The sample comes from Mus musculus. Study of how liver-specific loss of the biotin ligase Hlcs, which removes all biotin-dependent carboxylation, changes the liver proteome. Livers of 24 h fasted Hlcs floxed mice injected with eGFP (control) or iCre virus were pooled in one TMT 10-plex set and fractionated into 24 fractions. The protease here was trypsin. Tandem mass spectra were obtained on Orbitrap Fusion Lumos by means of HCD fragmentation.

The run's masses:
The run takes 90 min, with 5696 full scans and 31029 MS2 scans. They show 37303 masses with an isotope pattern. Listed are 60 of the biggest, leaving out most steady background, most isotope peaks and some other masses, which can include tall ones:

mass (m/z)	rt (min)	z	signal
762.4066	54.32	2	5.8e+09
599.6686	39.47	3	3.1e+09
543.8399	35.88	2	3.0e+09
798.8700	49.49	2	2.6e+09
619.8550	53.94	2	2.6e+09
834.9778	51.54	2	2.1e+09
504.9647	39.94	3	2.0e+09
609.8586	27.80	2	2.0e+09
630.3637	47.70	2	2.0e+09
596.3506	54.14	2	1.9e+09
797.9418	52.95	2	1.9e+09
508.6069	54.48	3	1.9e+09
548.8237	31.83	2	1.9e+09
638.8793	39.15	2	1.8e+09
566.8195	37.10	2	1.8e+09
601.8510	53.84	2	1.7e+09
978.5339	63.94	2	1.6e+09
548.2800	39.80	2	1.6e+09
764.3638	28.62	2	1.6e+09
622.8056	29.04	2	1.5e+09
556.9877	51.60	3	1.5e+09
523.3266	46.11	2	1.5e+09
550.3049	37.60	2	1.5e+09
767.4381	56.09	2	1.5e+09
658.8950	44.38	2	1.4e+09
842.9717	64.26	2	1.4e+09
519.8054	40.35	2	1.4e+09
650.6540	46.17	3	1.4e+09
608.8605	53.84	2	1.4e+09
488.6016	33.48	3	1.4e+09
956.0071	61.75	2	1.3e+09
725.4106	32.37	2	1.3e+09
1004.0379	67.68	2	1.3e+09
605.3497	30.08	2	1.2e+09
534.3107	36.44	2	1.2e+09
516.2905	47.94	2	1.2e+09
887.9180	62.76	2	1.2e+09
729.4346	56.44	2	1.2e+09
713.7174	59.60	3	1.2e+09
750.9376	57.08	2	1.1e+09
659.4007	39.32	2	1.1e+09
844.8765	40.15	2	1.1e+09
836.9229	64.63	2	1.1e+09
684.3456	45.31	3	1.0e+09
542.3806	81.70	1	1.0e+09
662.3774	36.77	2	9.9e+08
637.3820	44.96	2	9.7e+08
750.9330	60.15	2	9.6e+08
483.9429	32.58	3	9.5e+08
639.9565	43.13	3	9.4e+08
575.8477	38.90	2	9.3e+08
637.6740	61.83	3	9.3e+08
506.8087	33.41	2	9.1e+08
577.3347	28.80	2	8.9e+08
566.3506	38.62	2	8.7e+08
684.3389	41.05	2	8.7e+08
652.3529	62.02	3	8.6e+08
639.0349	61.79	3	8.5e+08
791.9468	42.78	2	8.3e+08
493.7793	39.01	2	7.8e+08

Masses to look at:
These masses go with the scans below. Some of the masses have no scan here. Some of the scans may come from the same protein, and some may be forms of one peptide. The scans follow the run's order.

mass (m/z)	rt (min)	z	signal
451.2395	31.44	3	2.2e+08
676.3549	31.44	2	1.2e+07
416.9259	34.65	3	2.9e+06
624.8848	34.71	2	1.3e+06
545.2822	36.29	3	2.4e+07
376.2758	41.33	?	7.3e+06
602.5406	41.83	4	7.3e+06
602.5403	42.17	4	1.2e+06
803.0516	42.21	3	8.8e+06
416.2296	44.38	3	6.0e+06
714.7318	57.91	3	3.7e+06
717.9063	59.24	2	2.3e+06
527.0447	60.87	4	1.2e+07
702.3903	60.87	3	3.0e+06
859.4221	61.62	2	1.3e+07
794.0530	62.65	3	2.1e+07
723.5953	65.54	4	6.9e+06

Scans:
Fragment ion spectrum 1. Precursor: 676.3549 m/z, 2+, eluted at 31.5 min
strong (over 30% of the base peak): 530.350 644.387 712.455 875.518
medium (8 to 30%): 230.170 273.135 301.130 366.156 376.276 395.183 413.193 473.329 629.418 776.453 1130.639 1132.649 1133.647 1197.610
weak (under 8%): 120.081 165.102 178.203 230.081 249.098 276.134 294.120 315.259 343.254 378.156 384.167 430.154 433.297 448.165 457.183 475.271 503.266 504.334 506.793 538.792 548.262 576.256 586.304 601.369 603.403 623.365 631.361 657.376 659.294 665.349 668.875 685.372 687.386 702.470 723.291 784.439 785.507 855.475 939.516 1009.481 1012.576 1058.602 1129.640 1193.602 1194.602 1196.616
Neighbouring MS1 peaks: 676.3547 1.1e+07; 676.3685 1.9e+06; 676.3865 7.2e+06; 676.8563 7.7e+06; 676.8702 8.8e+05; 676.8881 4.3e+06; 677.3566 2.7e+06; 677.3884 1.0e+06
Fragment annotation:
* 376.28 = y1
* 473.33 = y2
* 530.35 = y3
* 629.42 = y4
* 776.45 = y5
* 939.52 = y6
* 538.79 = y7^2
* 276.13 = b2
* 413.19 = b3
* 576.26 = b4
* 723.29 = b5
* 712.46 = y5-64
* 875.52 = y6-64
* 1012.58 = y7-64
* 506.79 = y7-64^2
* 395.18 = b3-18
* 659.29 = b5-64
* 548.26 = a4
* 448.17 = internal HYM(+15.99)
* 120.08 = imm F
* 230.17 = intact tag
Peptide candidates:
1. FQHYM(+15.99)VGPK(+229.16)	0.99
Source protein: Indolethylamine N-methyltransferase (Inmt, P40936)

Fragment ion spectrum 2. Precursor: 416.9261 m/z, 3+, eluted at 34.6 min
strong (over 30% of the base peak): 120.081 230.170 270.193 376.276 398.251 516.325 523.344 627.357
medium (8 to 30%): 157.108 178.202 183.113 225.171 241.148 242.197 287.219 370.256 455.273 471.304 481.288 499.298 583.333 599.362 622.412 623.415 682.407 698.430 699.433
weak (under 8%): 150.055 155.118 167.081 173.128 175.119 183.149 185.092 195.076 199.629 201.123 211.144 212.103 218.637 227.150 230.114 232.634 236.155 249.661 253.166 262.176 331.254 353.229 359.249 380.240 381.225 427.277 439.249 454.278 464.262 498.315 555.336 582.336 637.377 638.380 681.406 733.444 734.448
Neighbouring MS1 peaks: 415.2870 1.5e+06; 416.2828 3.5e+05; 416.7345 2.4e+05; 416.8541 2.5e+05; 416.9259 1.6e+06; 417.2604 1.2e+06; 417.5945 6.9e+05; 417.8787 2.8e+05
Fragment annotation:
* 376.28 = y1
* 523.34 = y2
* 262.18 = y2^2
* 622.41 = y3
* 270.19 = b2
* 398.25 = b3
* 199.63 = b3^2
* 499.30 = b4
* 627.36 = b5
* 359.25 = y1-17
* 733.44 = y4-17
* 253.17 = b2-17
* 380.24 = b3-18
* 381.23 = b3-17
* 481.29 = b4-18
* 241.15 = b4-18^2
* 242.20 = a2
* 370.26 = a3
* 471.30 = a4
* 599.36 = a5
* 212.10 = internal QT-18
* 230.11 = internal QT
* 120.08 = imm F
* 230.17 = intact tag
Peptide candidates:
1. RLQTQVFK(+229.16)	0.99
Source protein: Small ribosomal subunit protein uS4 (Rps9, Q6ZWN5)

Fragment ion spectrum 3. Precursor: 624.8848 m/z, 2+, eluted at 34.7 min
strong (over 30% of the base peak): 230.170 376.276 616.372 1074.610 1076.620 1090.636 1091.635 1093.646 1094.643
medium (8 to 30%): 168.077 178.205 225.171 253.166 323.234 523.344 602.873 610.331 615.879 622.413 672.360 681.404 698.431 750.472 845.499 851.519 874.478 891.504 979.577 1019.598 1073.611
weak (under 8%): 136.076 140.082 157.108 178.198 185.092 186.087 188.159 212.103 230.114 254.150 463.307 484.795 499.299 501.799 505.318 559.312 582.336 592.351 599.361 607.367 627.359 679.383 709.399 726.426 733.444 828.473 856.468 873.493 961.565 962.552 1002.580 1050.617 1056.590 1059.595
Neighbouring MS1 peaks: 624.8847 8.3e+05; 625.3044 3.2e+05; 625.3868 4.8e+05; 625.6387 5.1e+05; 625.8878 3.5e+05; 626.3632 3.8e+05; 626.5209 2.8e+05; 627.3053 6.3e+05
Same neutral mass as scan 2, in a different charge state and at about the same time. The peaks in common include that scan's b4, b5, y1, y2 and y3.
Fragment annotation:
* 376.28 = y1
* 523.34 = y2
* 622.41 = y3
* 750.47 = y4
* 851.52 = y5
* 979.58 = y6
* 499.30 = b4
* 627.36 = b5
* 726.43 = b6
* 873.49 = b7
* 733.44 = y4-17
* 961.57 = y6-18
* 962.55 = y6-17
* 253.17 = b2-17
* 610.33 = b5-17
* 709.40 = b6-17
* 856.47 = b7-17
* 599.36 = a5
* 698.43 = a6
* 845.50 = a7
* 615.88 = precursor-18^2
* 616.37 = precursor-17^2
* 230.17 = intact tag
Peptide candidates:
1. RLQTQVFK(+229.16)	0.99
Source protein: Small ribosomal subunit protein uS4 (Rps9, Q6ZWN5)

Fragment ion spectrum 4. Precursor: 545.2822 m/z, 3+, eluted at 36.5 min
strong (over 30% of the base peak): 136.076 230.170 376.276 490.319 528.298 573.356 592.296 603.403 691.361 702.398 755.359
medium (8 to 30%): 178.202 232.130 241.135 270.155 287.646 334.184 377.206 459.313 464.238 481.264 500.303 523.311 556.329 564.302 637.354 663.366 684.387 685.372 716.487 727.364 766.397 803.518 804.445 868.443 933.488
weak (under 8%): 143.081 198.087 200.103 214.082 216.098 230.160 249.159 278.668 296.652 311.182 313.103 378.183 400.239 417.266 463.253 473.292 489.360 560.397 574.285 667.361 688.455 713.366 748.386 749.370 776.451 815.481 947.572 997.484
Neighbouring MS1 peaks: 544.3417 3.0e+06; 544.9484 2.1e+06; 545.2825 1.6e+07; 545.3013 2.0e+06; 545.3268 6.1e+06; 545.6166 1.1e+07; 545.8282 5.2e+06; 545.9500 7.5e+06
Fragment annotation:
* 376.28 = y1
* 523.31 = y2
* 637.35 = y3
* 766.40 = y4
* 377.21 = b1
* 464.24 = b2
* 592.30 = b3
* 755.36 = b4
* 868.44 = b5
* 997.48 = b6
* 459.31 = y2-64
* 573.36 = y3-64
* 702.40 = y4-64
* 748.39 = y4-18
* 749.37 = y4-17
* 815.48 = y5-64
* 400.24 = b2-64
* 528.30 = b3-64
* 574.29 = b3-18
* 691.36 = b4-64
* 804.45 = b5-64
* 933.49 = b6-64
* 564.30 = a3
* 727.36 = a4
* 136.08 = imm Y
* 230.17 = intact tag
Peptide candidates:
1. (+229.16)-M(+15.99)SQYLENM(+15.99)K(+229.16)	0.99
Source protein: NADH-cytochrome b5 reductase 3 (Cyb5r3, Q9DCN2)

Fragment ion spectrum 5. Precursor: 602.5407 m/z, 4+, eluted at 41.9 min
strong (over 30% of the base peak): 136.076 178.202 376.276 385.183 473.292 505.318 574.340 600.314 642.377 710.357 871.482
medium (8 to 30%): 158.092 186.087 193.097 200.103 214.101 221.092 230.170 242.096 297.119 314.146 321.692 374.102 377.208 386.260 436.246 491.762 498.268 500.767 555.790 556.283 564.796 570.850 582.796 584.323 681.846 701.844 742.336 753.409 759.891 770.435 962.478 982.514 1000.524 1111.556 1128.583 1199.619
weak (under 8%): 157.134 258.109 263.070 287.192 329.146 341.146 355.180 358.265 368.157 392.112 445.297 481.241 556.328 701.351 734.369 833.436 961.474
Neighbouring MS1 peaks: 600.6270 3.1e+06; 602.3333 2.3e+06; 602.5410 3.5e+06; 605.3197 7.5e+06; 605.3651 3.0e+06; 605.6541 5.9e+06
Fragment annotation:
* 376.28 = y1
* 505.32 = y2
* 642.38 = y3
* 321.69 = y3^2
* 770.44 = y4
* 871.48 = y5
* 436.25 = y5^2
* 1000.52 = y6
* 500.77 = y6^2
* 1128.58 = y7
* 564.80 = y7^2
* 1199.62 = y8
* 600.31 = y8^2
* 681.85 = y9^2
* 710.36 = y10^2
* 759.89 = y11^2
* 186.09 = b2
* 314.15 = b3
* 385.18 = b4
* 498.27 = b5
* 742.34 = b7
* 358.27 = y1-18
* 753.41 = y4-17
* 377.21 = y4-17^2
* 982.51 = y6-18
* 491.76 = y6-18^2
* 1111.56 = y7-17
* 555.79 = y7-18^2
* 556.28 = y7-17^2
* 701.35 = y10-18^2
* 701.84 = y10-17^2
* 297.12 = b3-17
* 368.16 = b4-17
* 481.24 = b5-17
* 158.09 = a2
* 193.10 = internal GY-28
* 200.10 = internal AQ
* 221.09 = internal GY
* 258.11 = internal QE
* 263.07 = internal DM(+15.99)
* 329.15 = internal AQE
* 374.10 = internal EDM(+15.99)-18
* 392.11 = internal EDM(+15.99)
* 136.08 = imm Y
* 230.17 = intact tag
Peptide candidates:
1. NAQAIEDM(+15.99)VGYAQETQHEK(+229.16)	0.99
Source protein: 26S proteasome non-ATPase regulatory subunit 1 (Psmd1, Q3TXS7)

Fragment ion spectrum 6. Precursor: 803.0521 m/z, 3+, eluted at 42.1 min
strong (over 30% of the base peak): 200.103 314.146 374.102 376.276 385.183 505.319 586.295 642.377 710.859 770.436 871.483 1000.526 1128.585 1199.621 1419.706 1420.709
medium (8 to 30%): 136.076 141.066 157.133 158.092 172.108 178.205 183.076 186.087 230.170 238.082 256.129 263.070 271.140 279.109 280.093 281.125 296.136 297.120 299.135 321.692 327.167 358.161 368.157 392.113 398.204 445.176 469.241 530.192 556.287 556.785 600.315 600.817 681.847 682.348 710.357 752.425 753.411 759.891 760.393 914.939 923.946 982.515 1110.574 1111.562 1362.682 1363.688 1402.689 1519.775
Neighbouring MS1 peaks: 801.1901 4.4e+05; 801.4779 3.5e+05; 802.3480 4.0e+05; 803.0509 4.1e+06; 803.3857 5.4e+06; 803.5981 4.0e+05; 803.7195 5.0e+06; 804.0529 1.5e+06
The same neutral mass as scan 5, at another charge and at about the same time. Recurring here: scan 5's y5, y6, y7, y8, y8^2, y9^2, y10^2 and y11^2.
Fragment annotation:
* 376.28 = y1
* 505.32 = y2
* 642.38 = y3
* 321.69 = y3^2
* 770.44 = y4
* 871.48 = y5
* 1000.53 = y6
* 1128.59 = y7
* 1199.62 = y8
* 600.32 = y8^2
* 1362.68 = y9
* 681.85 = y9^2
* 1419.71 = y10
* 710.36 = y10^2
* 759.89 = y11^2
* 186.09 = b2
* 314.15 = b3
* 385.18 = b4
* 752.43 = y4-18
* 753.41 = y4-17
* 982.52 = y6-18
* 1110.57 = y7-18
* 1111.56 = y7-17
* 556.29 = y7-17^2
* 1402.69 = y10-17
* 296.14 = b3-18
* 297.12 = b3-17
* 368.16 = b4-17
* 158.09 = a2
* 172.11 = internal AQ-28
* 200.10 = internal AQ
* 263.07 = internal DM(+15.99)
* 271.14 = internal AQA
* 358.16 = internal IED
* 374.10 = internal EDM(+15.99)-18
* 392.11 = internal EDM(+15.99)
* 136.08 = imm Y
* 230.17 = intact tag
* 556.79 = y7-17^2 13C
* 600.82 = y8^2 13C
* 682.35 = y9^2 13C
* 710.86 = y10^2 13C
* 760.39 = y11^2 13C
* 1363.69 = y9 13C
* 1420.71 = y10 13C
Peptide candidates:
1. NAQAIEDM(+15.99)VGYAQETQHEK(+229.16)	0.99
Source protein: 26S proteasome non-ATPase regulatory subunit 1 (Psmd1, Q3TXS7)

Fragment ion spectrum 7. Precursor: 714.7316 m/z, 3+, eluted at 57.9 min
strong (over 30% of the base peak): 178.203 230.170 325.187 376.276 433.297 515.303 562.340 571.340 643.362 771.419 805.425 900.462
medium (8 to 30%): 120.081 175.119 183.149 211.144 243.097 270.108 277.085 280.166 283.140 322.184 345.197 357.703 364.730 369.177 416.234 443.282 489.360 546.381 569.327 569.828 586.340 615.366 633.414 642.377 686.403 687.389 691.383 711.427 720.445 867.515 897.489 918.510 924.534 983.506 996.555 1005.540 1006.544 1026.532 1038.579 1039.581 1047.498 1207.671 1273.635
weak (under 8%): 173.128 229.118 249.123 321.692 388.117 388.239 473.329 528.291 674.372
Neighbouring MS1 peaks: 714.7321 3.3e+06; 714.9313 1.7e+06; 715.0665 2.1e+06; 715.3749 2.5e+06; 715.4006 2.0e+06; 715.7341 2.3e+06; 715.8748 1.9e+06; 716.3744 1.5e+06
Fragment annotation:
* 376.28 = y1
* 433.30 = y2
* 562.34 = y3
* 691.38 = y4
* 805.43 = y5
* 918.51 = y6
* 1005.54 = y7
* 345.20 = b1
* 416.23 = b2
* 515.30 = b3
* 643.36 = b4
* 924.53 = b7
* 1038.58 = b8
* 388.24 = a2
* 615.37 = a4
* 325.19 = internal PLN
* 230.17 = intact tag
* 1006.54 = y7 13C
* 1039.58 = b8 13C
Peptide candidates:
1. (+229.16)-DAVQAPLNVSLNEEGK(+229.16)	0.99
Source protein: Nucleoprotein TPR (Tpr, F6ZDS4)
Looks chimeric with: (+229.16)-NVQAEEM(+15.99)VEFSSGLK(+229.16) [z=3] - b2 443.28, y2 489.36, y3 546.38, b3 571.34, y4 633.41, b4 642.38, y5 720.45, b5 771.42, y6 867.52, b6 900.46, y7 996.56, b7 1047.50

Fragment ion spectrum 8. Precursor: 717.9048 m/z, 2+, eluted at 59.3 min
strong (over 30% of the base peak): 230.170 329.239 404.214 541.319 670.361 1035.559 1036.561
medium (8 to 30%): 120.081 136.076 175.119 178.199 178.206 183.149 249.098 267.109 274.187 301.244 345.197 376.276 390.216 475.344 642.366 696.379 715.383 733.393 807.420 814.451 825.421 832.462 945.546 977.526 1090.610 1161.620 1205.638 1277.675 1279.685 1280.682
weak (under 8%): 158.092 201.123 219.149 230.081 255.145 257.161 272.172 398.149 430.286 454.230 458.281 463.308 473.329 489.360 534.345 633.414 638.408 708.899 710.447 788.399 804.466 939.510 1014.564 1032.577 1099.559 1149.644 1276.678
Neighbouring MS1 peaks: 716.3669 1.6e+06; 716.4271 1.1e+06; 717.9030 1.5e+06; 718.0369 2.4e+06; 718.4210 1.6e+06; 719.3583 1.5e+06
Fragment annotation:
* 175.12 = y1
* 274.19 = y2
* 977.53 = y9
* 1090.61 = y10
* 345.20 = b1
* 458.28 = b2
* 733.39 = b5
* 832.46 = b6
* 945.55 = b7
* 1032.58 = b8
* 1161.62 = b9
* 158.09 = y1-17
* 257.16 = y2-17
* 715.38 = b5-18
* 814.45 = b6-18
* 1014.56 = b8-18
* 430.29 = a2
* 804.47 = a6
* 708.90 = precursor-18^2
* 230.17 = intact tag
Peptide candidates:
1. (+229.16)-DLSTSVLSEVR	0.99
Source protein: Immunity-related GTPase family M protein 1 (Irgm1, Q60766)

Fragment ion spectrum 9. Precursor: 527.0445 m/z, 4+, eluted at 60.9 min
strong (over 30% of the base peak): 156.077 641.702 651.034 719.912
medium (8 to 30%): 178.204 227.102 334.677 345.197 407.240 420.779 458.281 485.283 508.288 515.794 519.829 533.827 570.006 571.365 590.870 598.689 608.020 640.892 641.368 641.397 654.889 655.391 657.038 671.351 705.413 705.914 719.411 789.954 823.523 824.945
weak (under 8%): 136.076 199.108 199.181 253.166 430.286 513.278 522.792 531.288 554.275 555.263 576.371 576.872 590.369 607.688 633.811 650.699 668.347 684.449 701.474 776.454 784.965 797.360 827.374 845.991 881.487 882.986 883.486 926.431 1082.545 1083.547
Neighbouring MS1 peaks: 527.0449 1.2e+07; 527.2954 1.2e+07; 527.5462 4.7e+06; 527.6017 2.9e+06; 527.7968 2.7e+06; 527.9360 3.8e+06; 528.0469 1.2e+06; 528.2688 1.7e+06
Fragment annotation:
* 156.08 = y1
* 555.26 = y4
* 668.35 = y5
* 334.68 = y5^2
* 926.43 = y7
* 345.20 = b1
* 458.28 = b2
* 571.37 = b3
* 684.45 = b4
* 420.78 = b5^2
* 533.83 = b7^2
* 590.37 = b8^2
* 654.89 = b9^2
* 719.41 = b10^2
* 607.69 = b13^3
* 650.70 = b14^3
* 823.52 = b5-17
* 430.29 = a2
* 522.79 = precursor-17^4
* 513.28 = internal ELRN
* 590.87 = b8^2 13C
Peptide candidates:
1. (+229.16)-DILLRPELEELRNEH	0.99
Source protein: NADH-cytochrome b5 reductase 3 (Cyb5r3, Q9DCN2)

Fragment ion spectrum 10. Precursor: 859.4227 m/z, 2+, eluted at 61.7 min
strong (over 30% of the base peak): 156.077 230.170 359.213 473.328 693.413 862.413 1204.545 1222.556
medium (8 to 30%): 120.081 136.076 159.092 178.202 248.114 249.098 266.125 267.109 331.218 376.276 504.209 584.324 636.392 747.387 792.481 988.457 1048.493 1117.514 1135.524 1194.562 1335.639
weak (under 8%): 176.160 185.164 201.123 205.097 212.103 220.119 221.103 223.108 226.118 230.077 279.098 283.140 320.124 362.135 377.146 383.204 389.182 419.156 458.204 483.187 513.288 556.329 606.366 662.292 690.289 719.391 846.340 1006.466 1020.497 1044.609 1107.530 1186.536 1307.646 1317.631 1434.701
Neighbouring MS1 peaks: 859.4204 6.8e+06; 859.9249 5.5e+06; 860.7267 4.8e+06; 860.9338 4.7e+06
Fragment annotation:
* 156.08 = y1
* 383.20 = y3
* 359.21 = b1
* 513.29 = b3
* 584.32 = b4
* 747.39 = b5
* 862.41 = b6
* 1048.49 = b7
* 1135.52 = b8
* 1222.56 = b9
* 1335.64 = b10
* 1434.70 = b11
* 266.13 = y2-18
* 267.11 = y2-17
* 1117.51 = b8-18
* 1204.55 = b9-18
* 1317.63 = b10-18
* 331.22 = a1
* 556.33 = a4
* 719.39 = a5
* 1020.50 = a7
* 1107.53 = a8
* 1194.56 = a9
* 1307.65 = a10
* 201.12 = internal SI
* 226.12 = internal PGA
* 279.10 = internal YD
* 389.18 = internal PGAY
* 504.21 = internal PGAYD
* 690.29 = internal PGAYDW
* 136.08 = imm Y
* 159.09 = imm W
* 230.17 = intact tag
Peptide candidates:
1. (+229.16)-EPGAYDWSSIVQH	0.99
Source protein: Indolethylamine N-methyltransferase (Inmt, P40936)

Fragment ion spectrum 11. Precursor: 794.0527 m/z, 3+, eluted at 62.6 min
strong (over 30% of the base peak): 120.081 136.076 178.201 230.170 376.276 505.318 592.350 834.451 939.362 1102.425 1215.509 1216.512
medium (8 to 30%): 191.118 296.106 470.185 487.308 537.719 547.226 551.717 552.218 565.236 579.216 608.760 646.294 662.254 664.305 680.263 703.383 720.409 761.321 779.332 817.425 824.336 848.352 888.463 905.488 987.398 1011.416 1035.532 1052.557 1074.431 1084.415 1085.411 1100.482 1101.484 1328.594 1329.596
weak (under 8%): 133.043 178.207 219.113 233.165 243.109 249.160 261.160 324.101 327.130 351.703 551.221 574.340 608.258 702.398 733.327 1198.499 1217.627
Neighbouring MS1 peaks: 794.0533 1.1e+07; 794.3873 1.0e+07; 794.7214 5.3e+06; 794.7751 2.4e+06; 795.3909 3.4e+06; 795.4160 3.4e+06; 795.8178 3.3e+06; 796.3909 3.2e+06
Fragment annotation:
* 376.28 = y1
* 505.32 = y2
* 592.35 = y3
* 720.41 = y4
* 834.45 = y5
* 905.49 = y6
* 1052.56 = y7
* 327.13 = b3
* 579.22 = b5
* 680.26 = b6
* 779.33 = b7
* 939.36 = b8
* 470.19 = b8^2
* 1102.43 = b9
* 551.72 = b9^2
* 1215.51 = b10
* 608.26 = b10^2
* 1328.59 = b11
* 487.31 = y2-18
* 574.34 = y3-18
* 702.40 = y4-18
* 703.38 = y4-17
* 351.70 = y4-18^2
* 817.43 = y5-17
* 888.46 = y6-17
* 1035.53 = y7-17
* 662.25 = b6-18
* 761.32 = b7-18
* 1084.42 = b9-18
* 551.22 = a5
* 1074.43 = a9
* 191.12 = internal FA-28
* 219.11 = internal FA
* 233.17 = internal LF-28
* 243.11 = internal NQ
* 261.16 = internal LF
* 296.11 = internal C(+57.02)Y-28
* 324.10 = internal C(+57.02)Y
* 565.24 = internal PNDHT
* 664.31 = internal PNDHTV
* 120.08 = imm F
* 133.04 = imm C(cam)
* 136.08 = imm Y
* 230.17 = intact tag
* 552.22 = b9^2 13C
* 608.76 = b10^2 13C
* 1085.41 = b9-18 13C
* 1216.51 = b10 13C
Peptide candidates:
1. DPNDHTVC(+57.02)YLLFANQSEK(+229.16)	0.99
Source protein: NADH-cytochrome b5 reductase 3 (Cyb5r3, Q9DCN2)

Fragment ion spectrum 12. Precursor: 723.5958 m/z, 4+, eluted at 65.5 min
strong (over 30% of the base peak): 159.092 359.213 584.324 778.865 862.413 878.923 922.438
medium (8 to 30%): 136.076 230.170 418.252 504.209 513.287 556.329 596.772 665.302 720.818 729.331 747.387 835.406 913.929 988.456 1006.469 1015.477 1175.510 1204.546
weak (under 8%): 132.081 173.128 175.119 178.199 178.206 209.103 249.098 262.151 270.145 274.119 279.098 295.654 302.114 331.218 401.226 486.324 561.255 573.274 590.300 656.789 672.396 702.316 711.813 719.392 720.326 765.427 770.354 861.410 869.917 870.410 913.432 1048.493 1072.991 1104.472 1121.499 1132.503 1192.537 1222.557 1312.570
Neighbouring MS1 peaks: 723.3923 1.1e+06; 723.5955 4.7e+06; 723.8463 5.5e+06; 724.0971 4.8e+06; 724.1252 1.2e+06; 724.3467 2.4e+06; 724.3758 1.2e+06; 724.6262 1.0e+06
Against scan 10, this peptide measures about 1173.52 Da heavier. The peaks in common include scan 10's b1, b3, b4, b5, b6, b7 and b9.
Fragment annotation:
* 175.12 = y1
* 262.15 = y2
* 418.25 = y3
* 590.30 = y5
* 295.65 = y5^2
* 1121.50 = y9
* 561.26 = y9^2
* 1192.54 = y10
* 596.77 = y10^2
* 665.30 = y11^2
* 729.33 = y12^2
* 778.87 = y13^2
* 835.41 = y14^2
* 878.92 = y15^2
* 922.44 = y16^2
* 1015.48 = y17^2
* 1072.99 = y18^2
* 359.21 = b1
* 513.29 = b3
* 584.32 = b4
* 747.39 = b5
* 862.41 = b6
* 1048.49 = b7
* 1222.56 = b9
* 401.23 = y3-17
* 573.27 = y5-17
* 702.32 = y6-17
* 1104.47 = y9-17
* 1175.51 = y10-17
* 1312.57 = y11-17
* 656.79 = y11-17^2
* 720.33 = y12-18^2
* 720.82 = y12-17^2
* 770.35 = y13-17^2
* 869.92 = y15-18^2
* 870.41 = y15-17^2
* 913.43 = y16-18^2
* 913.93 = y16-17^2
* 1006.47 = y17-18^2
* 1204.55 = b9-18
* 331.22 = a1
* 556.33 = a4
* 719.39 = a5
* 209.10 = internal HA
* 274.12 = internal WS
* 279.10 = internal YD
* 302.11 = internal DW
* 504.21 = internal PGAYD
* 136.08 = imm Y
* 159.09 = imm W
* 230.17 = intact tag
Peptide candidates:
1. (+229.16)-EPGAYDWSSIVQHAC(+57.02)ELEGDRSR	0.99
Source protein: Indolethylamine N-methyltransferase (Inmt, P40936)

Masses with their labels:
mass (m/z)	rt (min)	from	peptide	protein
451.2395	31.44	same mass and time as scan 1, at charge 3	FQHYM(+15.99)VGPK(+229.16)	Inmt
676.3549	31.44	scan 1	FQHYM(+15.99)VGPK(+229.16)	Inmt
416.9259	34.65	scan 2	RLQTQVFK(+229.16)	Rps9
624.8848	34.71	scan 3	RLQTQVFK(+229.16)	Rps9
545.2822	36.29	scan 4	(+229.16)-M(+15.99)SQYLENM(+15.99)K(+229.16)	Cyb5r3
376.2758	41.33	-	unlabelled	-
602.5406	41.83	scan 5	NAQAIEDM(+15.99)VGYAQETQHEK(+229.16)	Psmd1
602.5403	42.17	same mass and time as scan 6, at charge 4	NAQAIEDM(+15.99)VGYAQETQHEK(+229.16)	Psmd1
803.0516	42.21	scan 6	NAQAIEDM(+15.99)VGYAQETQHEK(+229.16)	Psmd1
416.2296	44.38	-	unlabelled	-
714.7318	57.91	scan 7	(+229.16)-DAVQAPLNVSLNEEGK(+229.16)	Tpr
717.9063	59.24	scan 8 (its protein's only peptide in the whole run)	(+229.16)-DLSTSVLSEVR	Irgm1 (rests on one peptide)
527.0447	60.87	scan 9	(+229.16)-DILLRPELEELRNEH	Cyb5r3
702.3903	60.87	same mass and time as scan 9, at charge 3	(+229.16)-DILLRPELEELRNEH	Cyb5r3
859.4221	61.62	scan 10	(+229.16)-EPGAYDWSSIVQH	Inmt
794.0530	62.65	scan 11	DPNDHTVC(+57.02)YLLFANQSEK(+229.16)	Cyb5r3
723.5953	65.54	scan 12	(+229.16)-EPGAYDWSSIVQHAC(+57.02)ELEGDRSR	Inmt

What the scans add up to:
- Scans 1, 10 and 12: 3 peptides of Indolethylamine N-methyltransferase (Inmt, P40936). These scans cover residues 102-124 and 202-210 of its 264 residues.
- Scans 4, 9 and 11: 3 peptides of NADH-cytochrome b5 reductase 3 (Cyb5r3, Q9DCN2). These scans cover residues 127-135 and 197-229 of its 301 residues.